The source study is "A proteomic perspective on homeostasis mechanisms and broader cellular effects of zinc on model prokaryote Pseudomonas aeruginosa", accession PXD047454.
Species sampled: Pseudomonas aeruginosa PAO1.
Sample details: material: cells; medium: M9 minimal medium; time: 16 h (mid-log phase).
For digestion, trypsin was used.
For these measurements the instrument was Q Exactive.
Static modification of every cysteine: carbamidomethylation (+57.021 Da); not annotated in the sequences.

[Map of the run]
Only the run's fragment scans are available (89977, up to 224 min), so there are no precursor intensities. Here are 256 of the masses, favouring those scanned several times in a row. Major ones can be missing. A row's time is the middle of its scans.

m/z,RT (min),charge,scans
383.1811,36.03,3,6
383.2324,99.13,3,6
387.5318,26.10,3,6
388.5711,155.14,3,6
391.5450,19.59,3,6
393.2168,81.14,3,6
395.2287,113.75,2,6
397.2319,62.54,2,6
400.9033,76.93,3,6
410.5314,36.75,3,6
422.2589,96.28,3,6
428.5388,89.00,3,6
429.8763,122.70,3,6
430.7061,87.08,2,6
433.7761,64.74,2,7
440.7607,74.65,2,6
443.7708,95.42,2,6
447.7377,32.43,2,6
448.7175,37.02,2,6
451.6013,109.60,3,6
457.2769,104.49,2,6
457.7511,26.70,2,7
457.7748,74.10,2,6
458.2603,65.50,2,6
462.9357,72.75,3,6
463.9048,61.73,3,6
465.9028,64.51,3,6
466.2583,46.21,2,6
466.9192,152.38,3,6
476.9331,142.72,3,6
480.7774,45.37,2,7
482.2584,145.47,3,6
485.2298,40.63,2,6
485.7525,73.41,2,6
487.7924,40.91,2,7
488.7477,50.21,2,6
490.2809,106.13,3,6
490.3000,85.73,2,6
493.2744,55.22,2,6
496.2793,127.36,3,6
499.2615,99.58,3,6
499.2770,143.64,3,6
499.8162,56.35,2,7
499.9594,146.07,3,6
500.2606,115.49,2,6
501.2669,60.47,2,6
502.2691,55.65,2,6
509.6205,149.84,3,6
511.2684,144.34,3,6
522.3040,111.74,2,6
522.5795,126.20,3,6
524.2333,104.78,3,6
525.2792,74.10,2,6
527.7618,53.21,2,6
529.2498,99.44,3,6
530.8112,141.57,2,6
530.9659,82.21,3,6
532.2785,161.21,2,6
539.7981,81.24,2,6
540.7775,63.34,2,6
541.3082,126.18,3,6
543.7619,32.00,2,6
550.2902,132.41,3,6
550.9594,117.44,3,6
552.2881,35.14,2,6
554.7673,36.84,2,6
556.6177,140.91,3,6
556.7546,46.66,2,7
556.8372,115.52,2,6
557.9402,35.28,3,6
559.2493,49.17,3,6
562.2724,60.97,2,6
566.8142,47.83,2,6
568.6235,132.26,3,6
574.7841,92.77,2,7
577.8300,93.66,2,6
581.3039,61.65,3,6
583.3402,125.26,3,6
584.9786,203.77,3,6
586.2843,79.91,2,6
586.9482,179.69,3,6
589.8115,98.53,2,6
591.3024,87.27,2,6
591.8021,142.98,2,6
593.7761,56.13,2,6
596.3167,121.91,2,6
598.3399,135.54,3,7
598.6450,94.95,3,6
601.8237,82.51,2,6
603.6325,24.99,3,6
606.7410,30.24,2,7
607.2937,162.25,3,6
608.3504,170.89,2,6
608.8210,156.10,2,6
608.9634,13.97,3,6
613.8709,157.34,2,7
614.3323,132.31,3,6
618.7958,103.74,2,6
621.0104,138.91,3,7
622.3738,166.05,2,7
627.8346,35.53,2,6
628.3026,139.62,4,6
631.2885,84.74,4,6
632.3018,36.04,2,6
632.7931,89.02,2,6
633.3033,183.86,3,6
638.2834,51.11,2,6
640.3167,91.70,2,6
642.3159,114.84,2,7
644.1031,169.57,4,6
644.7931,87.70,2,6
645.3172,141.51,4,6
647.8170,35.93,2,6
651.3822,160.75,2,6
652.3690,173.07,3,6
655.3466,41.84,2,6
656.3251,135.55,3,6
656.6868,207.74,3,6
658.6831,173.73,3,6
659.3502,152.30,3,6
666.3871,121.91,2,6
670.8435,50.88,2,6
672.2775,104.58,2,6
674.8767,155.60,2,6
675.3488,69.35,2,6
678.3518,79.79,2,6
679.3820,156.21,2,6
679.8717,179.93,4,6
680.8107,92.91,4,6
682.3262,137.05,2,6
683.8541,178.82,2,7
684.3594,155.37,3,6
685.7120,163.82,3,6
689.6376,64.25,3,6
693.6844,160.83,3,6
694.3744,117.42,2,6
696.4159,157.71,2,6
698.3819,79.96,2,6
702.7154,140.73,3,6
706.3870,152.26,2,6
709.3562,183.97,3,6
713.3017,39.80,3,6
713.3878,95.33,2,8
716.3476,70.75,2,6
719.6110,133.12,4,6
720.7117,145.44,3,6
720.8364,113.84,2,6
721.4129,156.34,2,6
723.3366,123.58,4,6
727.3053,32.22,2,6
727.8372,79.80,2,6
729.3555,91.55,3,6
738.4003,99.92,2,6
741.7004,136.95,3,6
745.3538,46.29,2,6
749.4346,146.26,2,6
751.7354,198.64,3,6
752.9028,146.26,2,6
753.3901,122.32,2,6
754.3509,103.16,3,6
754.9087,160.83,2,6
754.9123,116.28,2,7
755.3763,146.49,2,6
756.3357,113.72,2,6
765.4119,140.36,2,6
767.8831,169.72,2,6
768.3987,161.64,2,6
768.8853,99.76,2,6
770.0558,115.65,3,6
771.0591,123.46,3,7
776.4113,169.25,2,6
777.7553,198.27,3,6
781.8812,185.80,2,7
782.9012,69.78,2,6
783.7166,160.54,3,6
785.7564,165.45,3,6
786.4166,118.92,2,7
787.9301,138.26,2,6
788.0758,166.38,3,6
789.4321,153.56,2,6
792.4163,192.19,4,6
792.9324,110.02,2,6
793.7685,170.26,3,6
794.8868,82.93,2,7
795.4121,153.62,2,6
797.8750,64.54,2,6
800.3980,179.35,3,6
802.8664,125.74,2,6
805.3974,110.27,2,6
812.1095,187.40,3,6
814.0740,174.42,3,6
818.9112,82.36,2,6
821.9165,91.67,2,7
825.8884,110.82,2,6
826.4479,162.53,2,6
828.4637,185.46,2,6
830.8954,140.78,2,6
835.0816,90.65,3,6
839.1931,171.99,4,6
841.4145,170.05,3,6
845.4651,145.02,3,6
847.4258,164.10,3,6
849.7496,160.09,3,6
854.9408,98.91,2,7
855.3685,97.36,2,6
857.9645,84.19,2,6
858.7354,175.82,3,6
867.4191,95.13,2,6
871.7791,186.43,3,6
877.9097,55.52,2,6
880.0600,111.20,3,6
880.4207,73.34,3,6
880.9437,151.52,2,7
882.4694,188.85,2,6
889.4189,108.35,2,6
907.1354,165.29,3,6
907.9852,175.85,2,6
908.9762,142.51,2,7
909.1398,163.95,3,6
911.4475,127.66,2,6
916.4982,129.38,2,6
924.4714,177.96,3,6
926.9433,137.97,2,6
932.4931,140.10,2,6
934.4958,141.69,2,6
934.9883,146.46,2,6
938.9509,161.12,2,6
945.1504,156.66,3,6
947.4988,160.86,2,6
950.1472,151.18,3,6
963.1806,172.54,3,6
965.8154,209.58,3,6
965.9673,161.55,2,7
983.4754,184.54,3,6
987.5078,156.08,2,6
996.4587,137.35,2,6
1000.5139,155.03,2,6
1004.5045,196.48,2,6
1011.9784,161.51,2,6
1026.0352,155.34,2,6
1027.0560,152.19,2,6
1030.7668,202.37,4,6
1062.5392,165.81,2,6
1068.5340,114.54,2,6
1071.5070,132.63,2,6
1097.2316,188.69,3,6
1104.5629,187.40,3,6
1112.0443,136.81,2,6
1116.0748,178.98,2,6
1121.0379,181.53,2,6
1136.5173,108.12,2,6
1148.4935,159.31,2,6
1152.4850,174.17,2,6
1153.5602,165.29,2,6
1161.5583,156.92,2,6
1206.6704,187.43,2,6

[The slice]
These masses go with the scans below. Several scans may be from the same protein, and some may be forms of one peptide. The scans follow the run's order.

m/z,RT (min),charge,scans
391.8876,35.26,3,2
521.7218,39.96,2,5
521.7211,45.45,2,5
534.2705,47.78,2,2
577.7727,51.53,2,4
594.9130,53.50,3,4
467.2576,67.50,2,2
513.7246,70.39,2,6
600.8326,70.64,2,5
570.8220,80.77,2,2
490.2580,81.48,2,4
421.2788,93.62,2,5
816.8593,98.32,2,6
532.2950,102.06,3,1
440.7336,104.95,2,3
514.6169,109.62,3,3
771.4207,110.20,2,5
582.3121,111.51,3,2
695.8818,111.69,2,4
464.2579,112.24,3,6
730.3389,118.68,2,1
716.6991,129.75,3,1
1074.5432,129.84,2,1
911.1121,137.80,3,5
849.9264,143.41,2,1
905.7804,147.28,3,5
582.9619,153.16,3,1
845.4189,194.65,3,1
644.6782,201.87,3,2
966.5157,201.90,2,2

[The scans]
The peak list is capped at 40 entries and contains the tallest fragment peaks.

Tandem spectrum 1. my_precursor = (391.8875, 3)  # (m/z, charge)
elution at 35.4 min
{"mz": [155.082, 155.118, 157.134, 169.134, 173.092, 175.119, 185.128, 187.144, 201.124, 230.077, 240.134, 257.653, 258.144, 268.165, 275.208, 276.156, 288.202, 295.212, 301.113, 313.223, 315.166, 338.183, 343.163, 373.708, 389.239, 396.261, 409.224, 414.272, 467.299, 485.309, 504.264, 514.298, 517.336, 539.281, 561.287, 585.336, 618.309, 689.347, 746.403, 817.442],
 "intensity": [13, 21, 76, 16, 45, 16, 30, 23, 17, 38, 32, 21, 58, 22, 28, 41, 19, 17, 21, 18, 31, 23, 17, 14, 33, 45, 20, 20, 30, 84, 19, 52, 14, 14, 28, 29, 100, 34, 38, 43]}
Fragment ions: internal TA-H2O at 155.082; internal AL-CO at 157.134; internal TA at 173.092; internal AL at 185.128; internal GGD at 230.077; y2-H2O at 258.144; y2 at 276.156; b3-H2O at 295.212; internal AGGD at 301.113; b3 at 313.223; internal GGDI at 343.163; y3 at 389.239; b4-H2O at 396.261; b4 at 414.272; b5-H2O at 467.299; b5 at 485.309; y4 at 504.264; y5 at 561.287; y6 at 618.309; y7 at 689.347
Proposed peptide: KALTAAGGDIEK [firm]
From: Elongation factor Ts (tsf, O82851)

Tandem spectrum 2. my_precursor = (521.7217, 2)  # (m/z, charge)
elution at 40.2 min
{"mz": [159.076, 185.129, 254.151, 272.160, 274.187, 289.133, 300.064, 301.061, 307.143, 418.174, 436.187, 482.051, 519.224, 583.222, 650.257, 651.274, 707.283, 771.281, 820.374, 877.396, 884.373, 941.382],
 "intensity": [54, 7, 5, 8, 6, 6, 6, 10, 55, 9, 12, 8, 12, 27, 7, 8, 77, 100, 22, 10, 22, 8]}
Fragment ions: b2 at 159.076; b3-H2O at 254.151; b3 at 272.160; y2-H2O at 289.133; y2 at 307.143; y3-H2O at 418.174; y3 at 436.187; y4-CH4SO at 519.224; y4 at 583.222; y5-CH4SO at 650.257; y6-CH4SO at 707.283; y6 at 771.281; y7 at 884.373; y8 at 941.382
Proposed peptide: TGLGMM[+15.9949]ECK [good]; alternatively TGLGM[+15.9949]MECK [speculative]
From: Elongation factor Ts (tsf, O82851)

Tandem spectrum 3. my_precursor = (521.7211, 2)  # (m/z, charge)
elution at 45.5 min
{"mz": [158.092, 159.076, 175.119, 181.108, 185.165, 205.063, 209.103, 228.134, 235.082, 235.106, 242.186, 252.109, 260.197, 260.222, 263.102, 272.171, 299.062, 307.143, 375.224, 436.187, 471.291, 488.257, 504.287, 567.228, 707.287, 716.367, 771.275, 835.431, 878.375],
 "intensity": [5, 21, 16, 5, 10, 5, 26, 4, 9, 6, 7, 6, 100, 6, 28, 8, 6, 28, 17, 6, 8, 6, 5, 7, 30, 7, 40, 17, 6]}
Same precursor as scan 2, but 5 min later. A modification may sit on another residue here, which would move the fragments between the two sites. The peaks in common include scan 2's b2, y2, y3 and y6.
Fragment ions: b2 at 159.076; internal GLG at 228.134; y2 at 307.143; y3 at 436.187; y4 at 567.228; y6-CH4SO at 707.287; y6 at 771.275
Proposed peptide: TGLGM[+15.9949]MECK [good]; alternatively TGLGMM[+15.9949]ECK [speculative]
From: Elongation factor Ts (tsf, O82851)

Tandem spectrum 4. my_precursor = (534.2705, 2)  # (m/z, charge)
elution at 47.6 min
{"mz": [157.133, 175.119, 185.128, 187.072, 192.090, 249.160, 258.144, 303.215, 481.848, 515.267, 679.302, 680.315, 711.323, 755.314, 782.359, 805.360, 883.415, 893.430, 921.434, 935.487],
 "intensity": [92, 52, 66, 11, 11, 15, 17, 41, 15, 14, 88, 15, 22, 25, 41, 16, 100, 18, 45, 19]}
Fragment ions: a2 at 157.133; b2 at 185.128; y2-H2O at 258.144; b8 at 679.302; y7 at 711.323; y8 at 782.359; y9 at 883.415; a10 at 893.430; b10 at 921.434
Proposed peptide: ALTAAGGDIEK, carrying a sodium ion in place of a proton (+21.982 Da) at an undetermined site [good]
From: Elongation factor Ts (tsf, O82851)

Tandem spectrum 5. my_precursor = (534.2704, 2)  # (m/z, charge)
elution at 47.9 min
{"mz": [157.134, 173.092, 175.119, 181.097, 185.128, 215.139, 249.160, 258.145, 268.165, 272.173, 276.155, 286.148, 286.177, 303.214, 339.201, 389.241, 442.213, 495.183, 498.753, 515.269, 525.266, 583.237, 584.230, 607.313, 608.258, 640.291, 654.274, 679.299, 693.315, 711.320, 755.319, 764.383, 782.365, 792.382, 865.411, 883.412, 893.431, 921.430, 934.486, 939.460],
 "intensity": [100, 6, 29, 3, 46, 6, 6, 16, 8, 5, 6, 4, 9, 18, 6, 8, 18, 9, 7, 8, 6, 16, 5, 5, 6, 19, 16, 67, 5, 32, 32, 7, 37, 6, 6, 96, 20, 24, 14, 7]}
The same precursor as scan 4 and at about the same time. The peaks in common include scan 4's b2, b8, b10, y7, y8 and y9.
Fragment ions: a2 at 157.134; internal TA at 173.092; b2 at 185.128; internal LT at 215.139; y2-H2O at 258.145; b3-H2O at 268.165; y2 at 276.155; b3 at 286.177; b4-H2O at 339.201; y3 at 389.241; y9 2+ at 442.213; y10 2+ at 498.753; prec-H2O 2+ at 525.266; y6 at 640.291; b8 at 679.299; y7-H2O at 693.315; y7 at 711.320; y8 at 782.365; b9 at 792.382; y9-H2O at 865.411; y9 at 883.412; a10 at 893.431; b10 at 921.430
Proposed peptide: ALTAAGGDIEK with a sodium ion in place of a proton (+21.982 Da) (unlocalised) [good]
From: Elongation factor Ts (tsf, O82851)

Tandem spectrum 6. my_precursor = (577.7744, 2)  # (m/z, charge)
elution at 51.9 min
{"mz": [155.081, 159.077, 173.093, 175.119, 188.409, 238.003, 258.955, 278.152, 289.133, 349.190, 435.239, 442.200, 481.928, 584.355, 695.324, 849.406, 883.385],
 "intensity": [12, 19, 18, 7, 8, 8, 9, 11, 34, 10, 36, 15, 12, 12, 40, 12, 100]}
Relative to scan 2, this peptide measures about 112.11 Da heavier. The peaks in common include scan 2's b2. Moved by the same mass: scan 2's y4 to 695.324 (y5 here), y6 to 883.385 (y7 here).
Fragment ions: b2 at 159.077; internal CK at 289.133; y3 at 435.239; y7 2+ at 442.200; y5 at 695.324; y7 at 883.385
Proposed peptide: TGLGMMECKK [good]
From: Elongation factor Ts (tsf, O82851)

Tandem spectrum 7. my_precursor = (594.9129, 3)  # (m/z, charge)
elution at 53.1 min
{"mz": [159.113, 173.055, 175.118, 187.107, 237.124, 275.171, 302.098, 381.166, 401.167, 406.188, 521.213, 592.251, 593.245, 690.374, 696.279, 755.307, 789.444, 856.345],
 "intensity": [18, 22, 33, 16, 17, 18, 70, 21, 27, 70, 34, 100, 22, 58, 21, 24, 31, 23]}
Fragment ions: y1 at 175.118; b3 at 381.166; y3 at 406.188; y4 at 521.213; y5 at 592.251; b7 at 696.279; y6 at 755.307; y7 at 856.345
Proposed peptide: HGWGGSNSSGTYADACR [firm]
From: DNA 3'-5' helicase II (PA1372, Q9I3X2)

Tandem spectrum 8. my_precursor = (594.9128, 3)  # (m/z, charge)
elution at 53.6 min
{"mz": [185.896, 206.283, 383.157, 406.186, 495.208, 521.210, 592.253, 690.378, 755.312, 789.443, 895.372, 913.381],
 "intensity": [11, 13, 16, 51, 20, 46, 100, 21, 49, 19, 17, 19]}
Same precursor as scan 7. Shared peaks include that scan's y3, y4, y5 and y6.
Fragment ions: b8-H2O 2+ at 383.157; y3 at 406.186; b5 at 495.208; y4 at 521.210; y5 at 592.253; y6 at 755.312; y8-H2O at 895.372; y8 at 913.381
Proposed peptide: HGWGGSNSSGTYADACR [good]
From: DNA 3'-5' helicase II (PA1372, Q9I3X2)

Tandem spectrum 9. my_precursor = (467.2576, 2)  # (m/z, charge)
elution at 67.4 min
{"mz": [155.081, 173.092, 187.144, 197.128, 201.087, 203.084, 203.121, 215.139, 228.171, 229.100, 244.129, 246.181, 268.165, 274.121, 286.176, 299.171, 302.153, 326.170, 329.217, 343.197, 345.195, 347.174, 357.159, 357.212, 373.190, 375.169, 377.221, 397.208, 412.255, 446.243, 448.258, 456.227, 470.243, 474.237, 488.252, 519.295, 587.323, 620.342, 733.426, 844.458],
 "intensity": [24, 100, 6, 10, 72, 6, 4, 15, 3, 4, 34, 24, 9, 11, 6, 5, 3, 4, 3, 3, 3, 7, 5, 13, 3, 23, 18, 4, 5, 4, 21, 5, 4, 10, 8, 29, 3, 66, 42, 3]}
Fragment ions: a2 at 173.092; internal IT-CO at 187.144; internal IT-H2O at 197.128; b2 at 201.087; internal AM at 203.084; internal IT at 215.139; y2-H2O at 228.171; internal TAA at 244.129; y2 at 246.181; internal AAM at 274.121; a3 at 286.176; internal AMV at 302.153; internal ITAA at 357.212; internal AAMV at 373.190; internal TAAM at 375.169; y3 at 377.221; b4-H2O at 397.208; y4 at 448.258; y5 at 519.295; y6 at 620.342; y7 at 733.426; y8-H2O at 844.458
Proposed peptide: AEITAAMVK [firm]
From: Elongation factor Ts (tsf, O82851)

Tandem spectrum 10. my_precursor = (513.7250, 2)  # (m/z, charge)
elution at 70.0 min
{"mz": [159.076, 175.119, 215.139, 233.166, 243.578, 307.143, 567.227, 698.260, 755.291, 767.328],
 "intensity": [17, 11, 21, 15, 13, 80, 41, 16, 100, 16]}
Relative to scan 3, the neutral mass is about 15.99 Da lighter. Shared peaks include that scan's b2, y2 and y4. Shifted by that mass: that scan's y6 to 755.291.
Fragment ions: b2 at 159.076; y2 at 307.143; y4 at 567.227; y5 at 698.260; y6 at 755.291
Proposed peptide: TGLGMMECK [firm]
From: Elongation factor Ts (tsf, O82851)

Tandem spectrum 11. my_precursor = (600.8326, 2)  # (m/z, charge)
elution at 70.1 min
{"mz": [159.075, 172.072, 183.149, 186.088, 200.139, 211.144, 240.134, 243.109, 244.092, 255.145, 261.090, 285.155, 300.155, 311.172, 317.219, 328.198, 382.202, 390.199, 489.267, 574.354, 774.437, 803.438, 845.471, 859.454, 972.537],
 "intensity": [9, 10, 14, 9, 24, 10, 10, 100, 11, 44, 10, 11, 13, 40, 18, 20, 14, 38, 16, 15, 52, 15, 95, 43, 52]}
Fragment ions: internal GN at 172.072; b3 at 243.109; internal GNI at 285.155; y3 at 317.219; y6 at 574.354; y8 at 774.437; y9 at 845.471
Proposed peptide: AGNIAAEGSIAVK [good]
From: Elongation factor Ts (tsf, O82851)
Apparently also in the isolation window: KVLADLAVNEK [z=2] - y3 at 390.199; y4 at 489.267; y8 at 859.454; y9 at 972.537

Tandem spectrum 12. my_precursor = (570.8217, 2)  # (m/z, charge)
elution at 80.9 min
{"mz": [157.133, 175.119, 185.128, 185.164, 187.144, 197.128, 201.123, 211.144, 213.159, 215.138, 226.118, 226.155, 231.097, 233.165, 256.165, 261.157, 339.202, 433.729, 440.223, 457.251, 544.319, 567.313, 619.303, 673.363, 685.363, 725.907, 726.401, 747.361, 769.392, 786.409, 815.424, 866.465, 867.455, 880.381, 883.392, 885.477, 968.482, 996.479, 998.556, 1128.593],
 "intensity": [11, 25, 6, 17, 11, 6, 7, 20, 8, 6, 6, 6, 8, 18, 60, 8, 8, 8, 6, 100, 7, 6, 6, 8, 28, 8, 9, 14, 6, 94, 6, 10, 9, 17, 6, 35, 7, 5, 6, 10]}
Fragment ions: internal AL-CO at 157.133; y1 at 175.119; internal AL at 185.128; internal LV-CO at 185.164; internal TI-CO at 187.144; internal TI-H2O at 197.128; internal VT at 201.123; internal LV at 213.159; internal TI at 215.138; internal PQ at 226.118; b3 at 256.165; y4-NH3 at 440.223; y4 at 457.251; y6 at 685.363; y7 at 786.409; y8 at 885.477; y9 at 998.556
Proposed peptide: AALVTIDGPQR [firm]
From: DNA 3'-5' helicase II (PA1372, Q9I3X2)

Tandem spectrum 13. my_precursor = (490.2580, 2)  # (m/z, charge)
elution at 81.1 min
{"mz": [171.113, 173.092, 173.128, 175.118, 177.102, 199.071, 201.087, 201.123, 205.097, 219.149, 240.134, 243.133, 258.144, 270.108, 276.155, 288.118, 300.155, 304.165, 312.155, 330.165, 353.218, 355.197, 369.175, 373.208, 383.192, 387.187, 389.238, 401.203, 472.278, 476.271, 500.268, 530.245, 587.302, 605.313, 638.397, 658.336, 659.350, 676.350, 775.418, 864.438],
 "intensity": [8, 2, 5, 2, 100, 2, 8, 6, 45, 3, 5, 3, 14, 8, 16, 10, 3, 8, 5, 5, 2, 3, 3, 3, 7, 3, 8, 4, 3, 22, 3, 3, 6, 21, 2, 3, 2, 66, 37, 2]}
Fragment ions: internal VA at 171.113; internal AE-CO at 173.092; internal SL-CO at 173.128; a2 at 177.102; internal AE at 201.087; internal SL at 201.123; b2 at 205.097; internal LE at 243.133; y2-H2O at 258.144; internal AES-H2O at 270.108; y2 at 276.155; internal AES at 288.118; internal VAE at 300.155; b3 at 304.165; y6-NH3 2+ at 330.165; internal VAES at 387.187; y3 at 389.238; internal AESL at 401.203; y4 at 476.271; y5-H2O at 587.302; y5 at 605.313; y6-H2O at 658.336; y6 at 676.350; y7 at 775.418
Proposed peptide: GFVAESLEK [firm]
From: Elongation factor Ts (tsf, O82851)

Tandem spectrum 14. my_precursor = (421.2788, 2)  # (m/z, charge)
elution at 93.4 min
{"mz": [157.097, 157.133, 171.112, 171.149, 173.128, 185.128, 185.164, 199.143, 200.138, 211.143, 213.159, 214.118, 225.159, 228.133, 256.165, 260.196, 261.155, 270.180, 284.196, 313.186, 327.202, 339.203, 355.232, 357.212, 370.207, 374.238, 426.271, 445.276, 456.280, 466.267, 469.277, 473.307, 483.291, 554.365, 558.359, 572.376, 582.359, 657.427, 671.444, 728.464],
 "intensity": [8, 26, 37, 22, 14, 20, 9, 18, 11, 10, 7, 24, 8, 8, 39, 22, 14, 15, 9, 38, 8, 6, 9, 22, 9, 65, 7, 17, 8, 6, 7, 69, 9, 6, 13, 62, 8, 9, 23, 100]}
Fragment ions: internal GV at 157.097; b2 at 171.112; internal VV-CO at 171.149; internal VV at 199.143; internal NL-CO at 200.138; internal VN at 214.118; internal NL at 228.133; internal GVV at 256.165; y2 at 260.196; b3 at 270.180; internal VVN at 313.186; internal VNL at 327.202; internal GVVV at 355.232; y3-NH3 at 357.212; y3 at 374.238; internal VVNL at 426.271; y4-NH3 at 456.280; y4 at 473.307; a6 at 554.365; y5 at 572.376; b6 at 582.359; y6 at 671.444; y7 at 728.464
Proposed peptide: IGVVVNLK [firm]
From: Elongation factor Ts (tsf, O82851)

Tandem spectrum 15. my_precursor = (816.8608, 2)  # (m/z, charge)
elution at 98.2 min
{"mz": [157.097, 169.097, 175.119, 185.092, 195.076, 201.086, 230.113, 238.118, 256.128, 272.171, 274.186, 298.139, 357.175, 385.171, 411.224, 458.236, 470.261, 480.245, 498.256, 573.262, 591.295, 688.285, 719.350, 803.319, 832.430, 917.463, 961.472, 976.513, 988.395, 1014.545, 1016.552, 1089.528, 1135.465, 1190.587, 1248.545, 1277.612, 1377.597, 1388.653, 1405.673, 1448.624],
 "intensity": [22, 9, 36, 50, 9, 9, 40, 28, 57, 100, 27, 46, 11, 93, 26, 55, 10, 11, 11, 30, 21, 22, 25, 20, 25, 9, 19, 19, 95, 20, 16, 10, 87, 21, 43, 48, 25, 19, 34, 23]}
Fragment ions: a2 at 157.097; internal PA at 169.097; y1 at 175.119; b2 at 185.092; internal AE at 201.086; b3-H2O at 238.118; b3 at 256.128; y2 at 272.171; internal PAE at 298.139; a4 at 357.175; b4 at 385.171; internal PAEL at 411.224; y4 at 458.236; a5 at 470.261; b5-H2O at 480.245; b5 at 498.256; y5 at 573.262; y6 at 688.285; y7 at 803.319; y9 at 988.395; y10 at 1135.465; y11 at 1248.545; y12 at 1377.597; y13 at 1448.624
Proposed peptide: SPAELFGQDDDGEPR [firm]
From: DNA 3'-5' helicase II (PA1372, Q9I3X2)

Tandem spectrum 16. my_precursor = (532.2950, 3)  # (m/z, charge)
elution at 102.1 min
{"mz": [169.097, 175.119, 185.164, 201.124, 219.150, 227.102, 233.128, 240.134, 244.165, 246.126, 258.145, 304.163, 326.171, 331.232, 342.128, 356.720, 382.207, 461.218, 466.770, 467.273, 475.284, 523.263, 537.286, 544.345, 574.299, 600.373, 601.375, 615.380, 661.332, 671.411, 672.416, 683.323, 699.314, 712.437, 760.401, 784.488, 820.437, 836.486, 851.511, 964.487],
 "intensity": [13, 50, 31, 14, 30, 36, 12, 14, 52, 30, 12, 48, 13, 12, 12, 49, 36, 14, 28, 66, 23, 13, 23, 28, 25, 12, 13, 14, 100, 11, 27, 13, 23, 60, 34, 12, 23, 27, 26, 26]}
Fragment ions: a2 at 185.164; y2-NH3 at 201.124; internal PAA at 240.134; internal PEV at 326.171; y3 at 331.232; internal EDP at 342.128; y8 2+ at 356.720; internal PAAAA at 382.207; y6 at 544.345; y7 at 615.380; b6 at 683.323; y8 at 712.437
Proposed peptide: IVEDPEVTPAAAALAK [good]
From: DNA 3'-5' helicase II (PA1372, Q9I3X2)
Apparently also in the isolation window: VGFVSLGCPK [z=2] - y2 at 244.165; b3 at 304.163; y4 at 461.218; y5 at 574.299; y6 at 661.332; y7 at 760.401; y9 at 964.487

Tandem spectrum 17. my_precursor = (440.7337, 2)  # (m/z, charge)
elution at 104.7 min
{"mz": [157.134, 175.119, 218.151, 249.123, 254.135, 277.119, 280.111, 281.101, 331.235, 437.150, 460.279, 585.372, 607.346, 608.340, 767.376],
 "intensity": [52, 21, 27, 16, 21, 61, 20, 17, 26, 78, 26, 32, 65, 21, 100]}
Fragment ions: y2 at 218.151; internal FE-CO at 249.123; internal FE at 277.119; y3 at 331.235; internal CFE at 437.150; y4 at 460.279; y5 at 607.346; y6 at 767.376
Proposed peptide: LCFELAK [firm]
From: DNA 3'-5' helicase II (PA1372, Q9I3X2)

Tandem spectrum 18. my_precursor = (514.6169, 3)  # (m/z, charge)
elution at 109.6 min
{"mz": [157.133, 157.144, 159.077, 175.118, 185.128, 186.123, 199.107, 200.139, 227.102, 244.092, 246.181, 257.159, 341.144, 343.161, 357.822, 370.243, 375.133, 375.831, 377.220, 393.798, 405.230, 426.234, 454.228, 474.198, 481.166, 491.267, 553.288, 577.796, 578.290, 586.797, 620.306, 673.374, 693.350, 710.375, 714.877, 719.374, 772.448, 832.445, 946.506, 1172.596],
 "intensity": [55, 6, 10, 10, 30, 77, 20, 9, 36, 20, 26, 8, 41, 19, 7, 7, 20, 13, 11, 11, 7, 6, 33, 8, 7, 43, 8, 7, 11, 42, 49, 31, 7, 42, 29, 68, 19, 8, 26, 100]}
Fragment ions: a2 at 157.133; b2 at 185.128; internal GK at 186.123; internal PE-CO at 199.107; internal PE at 227.102; internal EN at 244.092; y2 at 246.181; internal AGK at 257.159; internal PEN at 341.144; internal VEN at 343.161; b4 at 370.243; internal ENM at 375.133; y3 at 377.220; internal PENI at 454.228; internal VENM at 474.198; y4 at 491.267; y10-H2O 2+ at 577.796; y10-NH3 2+ at 578.290; y10 2+ at 586.797; y5 at 620.306; b7-NH3 at 693.350; b7 at 710.375; y13 2+ at 714.877; y6 at 719.374; y7 at 832.445; y8 at 946.506; y10 at 1172.596
Proposed peptide: IAGKPENIVENMVK [firm]
From: Elongation factor Ts (tsf, O82851)

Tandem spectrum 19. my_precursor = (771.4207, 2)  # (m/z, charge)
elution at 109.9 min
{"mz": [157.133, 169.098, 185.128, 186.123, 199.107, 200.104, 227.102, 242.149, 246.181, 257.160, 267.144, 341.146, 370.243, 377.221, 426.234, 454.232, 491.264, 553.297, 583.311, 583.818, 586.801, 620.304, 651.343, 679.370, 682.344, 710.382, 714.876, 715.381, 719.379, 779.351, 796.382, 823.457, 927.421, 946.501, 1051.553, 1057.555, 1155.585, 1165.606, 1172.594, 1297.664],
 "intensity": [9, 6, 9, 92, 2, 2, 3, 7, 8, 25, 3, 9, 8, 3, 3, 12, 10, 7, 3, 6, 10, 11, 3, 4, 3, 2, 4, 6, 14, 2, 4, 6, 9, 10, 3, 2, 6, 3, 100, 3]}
Same neutral mass as scan 18, in a different charge state and at about the same time. Recurring here: scan 18's y3, y4, y5, y6, y8, y10, y10 2+ and y13 2+.
Fragment ions: a2 at 157.133; b2 at 185.128; internal GK at 186.123; internal PE-CO at 199.107; internal PE at 227.102; b3 at 242.149; y2 at 246.181; internal AGK at 257.160; internal PEN at 341.146; b4 at 370.243; y3 at 377.221; internal PENI at 454.232; y4 at 491.264; internal PENIV at 553.297; b11 2+ at 583.311; y10 2+ at 586.801; y5 at 620.304; internal PENIVE at 682.344; b7 at 710.382; y13 2+ at 714.876; y13 2+ isotope at 715.381; y6 at 719.379; b8 at 823.457; y8 at 946.501; b11 at 1165.606; y10 at 1172.594
Proposed peptide: IAGKPENIVENMVK [firm]
From: Elongation factor Ts (tsf, O82851)

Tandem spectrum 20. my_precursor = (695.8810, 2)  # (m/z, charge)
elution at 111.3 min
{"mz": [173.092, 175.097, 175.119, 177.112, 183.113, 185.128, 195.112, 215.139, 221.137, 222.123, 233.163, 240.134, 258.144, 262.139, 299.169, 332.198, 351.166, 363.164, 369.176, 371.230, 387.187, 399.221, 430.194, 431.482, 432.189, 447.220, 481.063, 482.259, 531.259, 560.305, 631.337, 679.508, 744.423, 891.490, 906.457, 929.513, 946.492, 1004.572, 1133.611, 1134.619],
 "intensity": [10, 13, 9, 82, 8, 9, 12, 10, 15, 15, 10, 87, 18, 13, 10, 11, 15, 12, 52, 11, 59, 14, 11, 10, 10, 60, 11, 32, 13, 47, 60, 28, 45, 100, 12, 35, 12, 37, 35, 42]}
Fragment ions: internal LA at 185.128; b2-H2O at 240.134; b2 at 258.144; y2 at 262.139; internal ALN at 299.169; internal FLA at 332.198; b3-H2O at 369.176; internal KEI at 371.230; b3 at 387.187; y4-NH3 at 430.194; y4 at 447.220; b4-H2O at 482.259; y5 at 560.305; y6 at 631.337; y7 at 744.423; y8 at 891.490; y9 at 1004.572; y10 at 1133.611; y10 isotope at 1134.619
Proposed peptide: EKEIFLALNADK [firm]
From: Elongation factor Ts (tsf, O82851)

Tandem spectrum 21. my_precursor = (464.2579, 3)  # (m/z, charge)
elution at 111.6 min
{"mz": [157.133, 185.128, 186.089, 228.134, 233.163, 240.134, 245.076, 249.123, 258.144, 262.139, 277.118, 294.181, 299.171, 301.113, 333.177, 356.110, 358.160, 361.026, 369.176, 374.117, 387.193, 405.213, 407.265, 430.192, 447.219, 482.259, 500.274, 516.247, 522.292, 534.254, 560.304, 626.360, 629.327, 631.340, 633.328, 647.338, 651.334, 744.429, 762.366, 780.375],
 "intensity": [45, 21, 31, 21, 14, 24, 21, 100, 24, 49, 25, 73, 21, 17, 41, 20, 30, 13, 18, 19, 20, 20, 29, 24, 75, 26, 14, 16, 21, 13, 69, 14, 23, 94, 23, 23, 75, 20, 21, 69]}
Same neutral mass as scan 20, at another charge and at about the same time. The peaks in common include that scan's b2, b3, y2, y4, y5, y6 and y7.
Fragment ions: internal LA-CO at 157.133; internal LA at 185.128; internal NA at 186.089; internal LN at 228.134; b2-H2O at 240.134; b2 at 258.144; y2 at 262.139; internal ALN at 299.171; internal NAD at 301.113; y3 at 333.177; b3-H2O at 369.176; b3 at 387.193; y4-NH3 at 430.192; y4 at 447.219; b4-H2O at 482.259; b4 at 500.274; y5 at 560.304; b5-H2O at 629.327; y6 at 631.340; b5 at 647.338; y7 at 744.429
Proposed peptide: EKEIFLALNADK [firm]
From: Elongation factor Ts (tsf, O82851)

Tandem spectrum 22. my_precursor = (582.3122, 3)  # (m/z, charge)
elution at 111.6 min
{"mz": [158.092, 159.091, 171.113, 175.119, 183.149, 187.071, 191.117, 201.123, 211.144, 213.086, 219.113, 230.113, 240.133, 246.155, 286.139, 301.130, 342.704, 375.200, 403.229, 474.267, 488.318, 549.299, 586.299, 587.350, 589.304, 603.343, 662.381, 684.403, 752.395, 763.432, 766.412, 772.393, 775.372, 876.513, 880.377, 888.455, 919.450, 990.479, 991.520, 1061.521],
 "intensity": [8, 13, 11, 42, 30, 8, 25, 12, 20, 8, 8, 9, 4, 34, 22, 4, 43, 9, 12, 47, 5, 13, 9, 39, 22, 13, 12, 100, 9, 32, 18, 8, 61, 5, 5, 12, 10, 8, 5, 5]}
Fragment ions: y1-NH3 at 158.092; y1 at 175.119; internal PL-CO at 183.149; internal DA at 187.071; a2 at 191.117; internal PL at 211.144; b2 at 219.113; internal AAP at 240.133; y2 at 246.155; y6 2+ at 342.704; y3 at 375.200; y4 at 474.267; y5 at 587.350; y6 at 684.403; b8 at 919.450; b9 at 990.479; b10 at 1061.521
Proposed peptide: AFNEKLTDAAPLVEAR [firm]
From: Elongation factor Ts (tsf, O82851)

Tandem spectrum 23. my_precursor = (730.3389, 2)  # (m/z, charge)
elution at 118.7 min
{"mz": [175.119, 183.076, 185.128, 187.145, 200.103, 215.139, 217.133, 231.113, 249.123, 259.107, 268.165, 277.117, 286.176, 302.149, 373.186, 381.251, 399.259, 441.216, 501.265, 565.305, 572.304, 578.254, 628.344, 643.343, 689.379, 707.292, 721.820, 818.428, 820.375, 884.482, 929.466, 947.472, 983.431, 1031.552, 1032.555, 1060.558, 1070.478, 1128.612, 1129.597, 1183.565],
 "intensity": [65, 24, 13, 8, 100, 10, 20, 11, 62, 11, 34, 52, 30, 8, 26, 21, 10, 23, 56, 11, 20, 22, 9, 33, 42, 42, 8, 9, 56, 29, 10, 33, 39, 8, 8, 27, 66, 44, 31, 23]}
Fragment ions: y1 at 175.119; a2 at 249.123; b2-H2O at 259.107; b2 at 277.117; y5 at 578.254; y6 at 707.292; prec-NH3 2+ at 721.820; y7 at 820.375; y8 at 983.431; y9 at 1070.478; y10 at 1183.565
Proposed peptide: EFISYIESNSDR [firm]
From: DNA 3'-5' helicase II (PA1372, Q9I3X2)
Apparently also in the isolation window: AQMPFGAIAAPAGEK [z=2] - b2 at 200.103; y5 at 501.265; y6 at 572.304; y7 at 643.343; y10 at 884.482; y11 at 1031.552

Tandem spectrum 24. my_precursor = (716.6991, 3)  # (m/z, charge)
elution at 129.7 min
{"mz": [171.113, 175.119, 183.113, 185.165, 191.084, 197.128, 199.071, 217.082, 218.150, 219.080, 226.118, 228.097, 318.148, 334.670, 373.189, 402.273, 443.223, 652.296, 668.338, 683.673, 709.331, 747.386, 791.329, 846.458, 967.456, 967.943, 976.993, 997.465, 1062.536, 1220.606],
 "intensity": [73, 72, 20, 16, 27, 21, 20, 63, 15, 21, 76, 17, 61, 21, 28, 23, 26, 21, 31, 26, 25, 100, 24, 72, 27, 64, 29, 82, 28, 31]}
Fragment ions: b2 at 171.113; y2 at 218.150; internal PQF at 373.189; y4 at 402.273; b5 at 443.223; b7 at 668.338; y20 3+ at 683.673; y7 at 747.386; y8 at 846.458; y10 at 1062.536; y12 at 1220.606
Proposed peptide: VAASNPQFLSASEVSEEAIAK [good]
From: Elongation factor Ts (tsf, O82851)

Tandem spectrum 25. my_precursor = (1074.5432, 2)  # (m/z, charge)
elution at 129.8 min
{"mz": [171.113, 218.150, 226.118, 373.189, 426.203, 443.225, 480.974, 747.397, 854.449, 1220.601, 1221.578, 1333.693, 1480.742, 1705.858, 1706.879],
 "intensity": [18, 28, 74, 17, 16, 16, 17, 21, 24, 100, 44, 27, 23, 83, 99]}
The same neutral mass as scan 24, in a different charge state and at about the same time. Recurring here: that scan's b2, b5, y2, y7 and y12.
Fragment ions: b2 at 171.113; y2 at 218.150; internal PQ at 226.118; internal PQF at 373.189; b5-NH3 at 426.203; b5 at 443.225; y7 at 747.397; y12 at 1220.601; y13 at 1333.693; y14 at 1480.742; y16 at 1705.858
Proposed peptide: VAASNPQFLSASEVSEEAIAK [good]
From: Elongation factor Ts (tsf, O82851)

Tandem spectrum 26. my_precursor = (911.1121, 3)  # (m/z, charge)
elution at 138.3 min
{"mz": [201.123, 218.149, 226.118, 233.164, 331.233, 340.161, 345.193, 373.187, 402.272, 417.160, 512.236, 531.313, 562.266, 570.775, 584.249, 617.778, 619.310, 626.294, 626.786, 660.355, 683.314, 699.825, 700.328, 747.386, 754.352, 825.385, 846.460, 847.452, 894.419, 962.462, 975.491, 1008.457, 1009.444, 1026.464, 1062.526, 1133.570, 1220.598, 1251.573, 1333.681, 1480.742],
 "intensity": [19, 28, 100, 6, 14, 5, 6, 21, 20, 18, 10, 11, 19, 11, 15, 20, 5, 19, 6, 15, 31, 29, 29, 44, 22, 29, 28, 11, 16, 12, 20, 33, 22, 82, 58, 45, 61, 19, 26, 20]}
Against scan 24, this peptide measures about 583.24 Da heavier. The peaks in common include that scan's y2, y4, y7, y8, y10 and y12. Moved by the same mass: scan 24's b2 to 754.352 (b7 here), b5 to 1026.464 (b10 here), b7 to 1251.573 (b12 here).
Fragment ions: a2 at 201.123; y2 at 218.149; internal PQ at 226.118; y3 at 331.233; internal NPQ at 340.161; internal PQF at 373.187; y4 at 402.272; internal SEEA at 417.160; y5 at 531.313; b11 2+ at 562.266; b5 at 584.249; b12-NH3 2+ at 617.778; b12 2+ at 626.294; y6 at 660.355; b6 at 683.314; b13 2+ at 699.825; b13 2+ isotope at 700.328; y7 at 747.386; b7 at 754.352; b8 at 825.385; y8 at 846.460; b9-H2O at 894.419; b10-CH4SO at 962.462; y9 at 975.491; b10-H2O at 1008.457; b10-NH3 at 1009.444; b10 at 1026.464; y10 at 1062.526; y11 at 1133.570; y12 at 1220.598; b12 at 1251.573; y13 at 1333.681; y14 at 1480.742
Proposed peptide: DIAM[+15.9949]HVAASNPQFLSASEVSEEAIAK [firm]
From: Elongation factor Ts (tsf, O82851)

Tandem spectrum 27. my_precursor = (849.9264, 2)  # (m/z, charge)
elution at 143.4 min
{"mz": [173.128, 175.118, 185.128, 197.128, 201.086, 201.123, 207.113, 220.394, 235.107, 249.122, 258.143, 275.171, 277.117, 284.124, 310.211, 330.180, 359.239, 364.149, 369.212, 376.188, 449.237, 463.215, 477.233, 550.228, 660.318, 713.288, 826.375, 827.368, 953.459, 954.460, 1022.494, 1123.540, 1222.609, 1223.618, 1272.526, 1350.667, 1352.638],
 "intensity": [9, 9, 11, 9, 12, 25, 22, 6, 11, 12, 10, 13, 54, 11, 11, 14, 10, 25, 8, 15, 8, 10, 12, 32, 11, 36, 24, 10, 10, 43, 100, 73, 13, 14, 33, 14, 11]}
Fragment ions: a2 at 173.128; internal PV at 197.128; b2 at 201.123; internal SF-CO at 207.113; internal SF at 235.107; internal FE-CO at 249.122; y2-NH3 at 258.143; y2 at 275.171; internal FE at 277.117; internal PVI at 310.211; b3-H2O at 330.180; internal SFE at 364.149; internal FEV at 376.188; a4 at 449.237; internal SFEV at 463.215; b4 at 477.233; y4 at 550.228; y5 at 713.288; y6 at 826.375; y8 at 1022.494; y9 at 1123.540; y10 at 1222.609; y10 isotope at 1223.618
Proposed peptide: LSFEVTPVIYCDQK [firm]
From: DNA 3'-5' helicase II (PA1372, Q9I3X2)

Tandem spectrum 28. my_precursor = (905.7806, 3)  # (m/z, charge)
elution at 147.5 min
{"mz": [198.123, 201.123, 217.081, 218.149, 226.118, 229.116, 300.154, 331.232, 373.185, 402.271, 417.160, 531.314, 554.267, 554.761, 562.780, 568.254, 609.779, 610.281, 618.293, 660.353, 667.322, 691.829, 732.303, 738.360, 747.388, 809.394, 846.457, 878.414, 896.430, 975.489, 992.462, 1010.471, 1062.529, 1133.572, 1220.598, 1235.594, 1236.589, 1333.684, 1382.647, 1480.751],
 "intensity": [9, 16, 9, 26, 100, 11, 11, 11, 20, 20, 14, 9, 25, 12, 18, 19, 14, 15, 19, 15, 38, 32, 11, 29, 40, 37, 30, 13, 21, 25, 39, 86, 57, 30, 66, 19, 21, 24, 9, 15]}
Relative to scan 26, the neutral mass is about 15.99 Da lighter. The peaks in common include scan 26's y7, y8, y9, y10, y11, y12, y13 and y14. Moved by the same mass: that scan's b5 to 568.254, b6 to 667.322, b7 to 738.360, b8 to 809.394, b10 to 1010.471.
Fragment ions: internal PQ-CO at 198.123; a2 at 201.123; internal SE at 217.081; y2 at 218.149; internal PQ at 226.118; b2 at 229.116; b3 at 300.154; y3 at 331.232; internal PQF at 373.185; y4 at 402.271; internal SEEA at 417.160; y5 at 531.314; b11 2+ at 554.267; b5 at 568.254; b12-NH3 2+ at 609.779; b12-NH3 2+ isotope at 610.281; b12 2+ at 618.293; y6 at 660.353; b6 at 667.322; b13 2+ at 691.829; b7 at 738.360; y7 at 747.388; b8 at 809.394; y8 at 846.457; b9-H2O at 878.414; b9 at 896.430; y9 at 975.489; b10-H2O at 992.462; b10 at 1010.471; y10 at 1062.529; y11 at 1133.572; y12 at 1220.598; b12 at 1235.594; b12 isotope at 1236.589; y13 at 1333.684; b13 at 1382.647; y14 at 1480.751
Proposed peptide: DIAMHVAASNPQFLSASEVSEEAIAK [firm]
From: Elongation factor Ts (tsf, O82851)

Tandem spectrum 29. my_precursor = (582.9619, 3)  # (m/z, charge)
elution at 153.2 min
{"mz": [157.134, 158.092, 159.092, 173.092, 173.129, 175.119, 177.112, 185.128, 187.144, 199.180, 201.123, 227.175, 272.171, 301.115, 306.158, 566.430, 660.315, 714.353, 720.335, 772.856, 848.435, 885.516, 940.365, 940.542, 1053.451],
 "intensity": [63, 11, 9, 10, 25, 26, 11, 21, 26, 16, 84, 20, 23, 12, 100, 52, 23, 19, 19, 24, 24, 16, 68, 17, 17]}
Fragment ions: a2 at 157.134; y1-NH3 at 158.092; y1 at 175.119; b2 at 185.128; internal AGGD at 301.115; y2 at 306.158; y12 2+ at 660.315; y6 at 720.335; y7 at 848.435
Proposed peptide: ALTAAGGDIEKAIDDMR [good]
From: Elongation factor Ts (tsf, O82851)

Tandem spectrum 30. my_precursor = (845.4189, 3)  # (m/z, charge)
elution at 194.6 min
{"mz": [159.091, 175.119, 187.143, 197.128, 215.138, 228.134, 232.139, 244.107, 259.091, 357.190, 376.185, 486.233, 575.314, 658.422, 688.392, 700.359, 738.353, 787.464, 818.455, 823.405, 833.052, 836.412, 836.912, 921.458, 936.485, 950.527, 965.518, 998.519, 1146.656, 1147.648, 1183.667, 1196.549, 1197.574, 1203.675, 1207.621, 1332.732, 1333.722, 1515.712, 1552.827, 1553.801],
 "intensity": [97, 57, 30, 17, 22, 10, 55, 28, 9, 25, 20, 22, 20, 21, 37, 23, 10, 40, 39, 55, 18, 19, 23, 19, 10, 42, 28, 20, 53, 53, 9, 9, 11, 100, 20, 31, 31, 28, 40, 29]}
Fragment ions: y1 at 175.119; b2 at 228.134; y2 at 232.139; y6 at 658.422; y7 at 818.455; y8 at 965.518; b12-H2O at 1196.549; y10 at 1207.621
Proposed peptide: LNQGALSQADESLNQFCSILIGR [good]
From: DNA 3'-5' helicase II (PA1372, Q9I3X2)

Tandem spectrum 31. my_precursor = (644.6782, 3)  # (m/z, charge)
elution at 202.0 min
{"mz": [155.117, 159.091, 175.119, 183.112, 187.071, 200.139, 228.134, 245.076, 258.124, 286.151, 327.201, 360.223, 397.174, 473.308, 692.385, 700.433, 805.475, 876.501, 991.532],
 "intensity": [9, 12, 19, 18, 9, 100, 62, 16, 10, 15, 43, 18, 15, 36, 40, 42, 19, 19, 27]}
Fragment ions: immonium W at 159.091; a2 at 200.139; b2 at 228.134; internal DE at 245.076; internal WA at 258.124; b3 at 327.201; y3 at 360.223; y4 at 473.308; y6 at 700.433
Proposed peptide: NIVWAYDELQNILNVK [good]
From: DNA 3'-5' helicase II (PA1372, Q9I3X2)

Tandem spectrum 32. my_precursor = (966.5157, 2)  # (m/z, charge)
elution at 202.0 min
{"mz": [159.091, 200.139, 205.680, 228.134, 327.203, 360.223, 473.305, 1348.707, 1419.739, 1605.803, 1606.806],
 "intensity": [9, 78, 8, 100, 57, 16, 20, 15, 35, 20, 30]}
Same neutral mass as scan 31, at another charge and at about the same time. Recurring here: scan 31's b2, b3, y3 and y4.
Fragment ions: immonium W at 159.091; a2 at 200.139; b2 at 228.134; b3 at 327.203; y3 at 360.223; y4 at 473.305; y11 at 1348.707; y12 at 1419.739; y13 at 1605.803; y13 isotope at 1606.806
Proposed peptide: NIVWAYDELQNILNVK [good]
From: DNA 3'-5' helicase II (PA1372, Q9I3X2)

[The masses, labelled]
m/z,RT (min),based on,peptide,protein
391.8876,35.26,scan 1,KALTAAGGDIEK,tsf
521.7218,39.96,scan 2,TGLGMM[+15.9949]ECK (site uncertain),tsf
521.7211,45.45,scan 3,TGLGM[+15.9949]MECK (site uncertain),tsf
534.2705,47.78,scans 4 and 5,ALTAAGGDIEK with a sodium ion in place of a proton (+21.982 Da) (unlocalised),tsf
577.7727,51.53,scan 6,TGLGMMECKK,tsf
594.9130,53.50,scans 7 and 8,HGWGGSNSSGTYADACR,DNA 3'-5' helicase II (Q9I3X2)
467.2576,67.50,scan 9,AEITAAMVK,tsf
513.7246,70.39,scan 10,TGLGMMECK,tsf
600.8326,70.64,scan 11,AGNIAAEGSIAVK,tsf
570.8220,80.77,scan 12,AALVTIDGPQR,DNA 3'-5' helicase II (Q9I3X2)
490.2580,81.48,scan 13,GFVAESLEK,tsf
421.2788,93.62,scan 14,IGVVVNLK,tsf
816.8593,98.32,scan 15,SPAELFGQDDDGEPR,DNA 3'-5' helicase II (Q9I3X2)
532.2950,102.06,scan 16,IVEDPEVTPAAAALAK,DNA 3'-5' helicase II (Q9I3X2)
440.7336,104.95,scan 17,LCFELAK,DNA 3'-5' helicase II (Q9I3X2)
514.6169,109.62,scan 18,IAGKPENIVENMVK,tsf
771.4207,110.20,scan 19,IAGKPENIVENMVK,tsf
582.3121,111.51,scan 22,AFNEKLTDAAPLVEAR,tsf
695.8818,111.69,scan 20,EKEIFLALNADK,tsf
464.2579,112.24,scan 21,EKEIFLALNADK,tsf
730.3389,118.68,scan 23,EFISYIESNSDR,DNA 3'-5' helicase II (Q9I3X2)
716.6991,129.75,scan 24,VAASNPQFLSASEVSEEAIAK,tsf
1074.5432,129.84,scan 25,VAASNPQFLSASEVSEEAIAK,tsf
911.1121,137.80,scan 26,DIAM[+15.9949]HVAASNPQFLSASEVSEEAIAK,tsf
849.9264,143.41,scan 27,LSFEVTPVIYCDQK,DNA 3'-5' helicase II (Q9I3X2)
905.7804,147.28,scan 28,DIAMHVAASNPQFLSASEVSEEAIAK,tsf
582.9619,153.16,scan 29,ALTAAGGDIEKAIDDMR,tsf
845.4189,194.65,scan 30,LNQGALSQADESLNQFCSILIGR,DNA 3'-5' helicase II (Q9I3X2)
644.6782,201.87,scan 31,NIVWAYDELQNILNVK,DNA 3'-5' helicase II (Q9I3X2)
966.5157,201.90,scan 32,NIVWAYDELQNILNVK,DNA 3'-5' helicase II (Q9I3X2)

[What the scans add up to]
- Scans 1, 2, 3, 4, 5, 6, 9, 10, 11, 13, 14, 18, 19, 20, 21, 22, 24, 25, 26, 28 and 29: 14 peptides of Elongation factor Ts (tsf, O82851). These scans cover residues 2-10, 16-42, 53-65, 93-117, 154-161 and 170-221 of its 289 residues.
- Scans 7, 8, 12, 15, 16, 17, 23, 27, 30, 31 and 32: 9 peptides of DNA 3'-5' helicase II (PA1372, Q9I3X2). These scans cover residues 20-31, 78-100, 114-127, 183-198, 213-223, 290-306, 364-370, 377-392 and 395-409 of its 711 residues.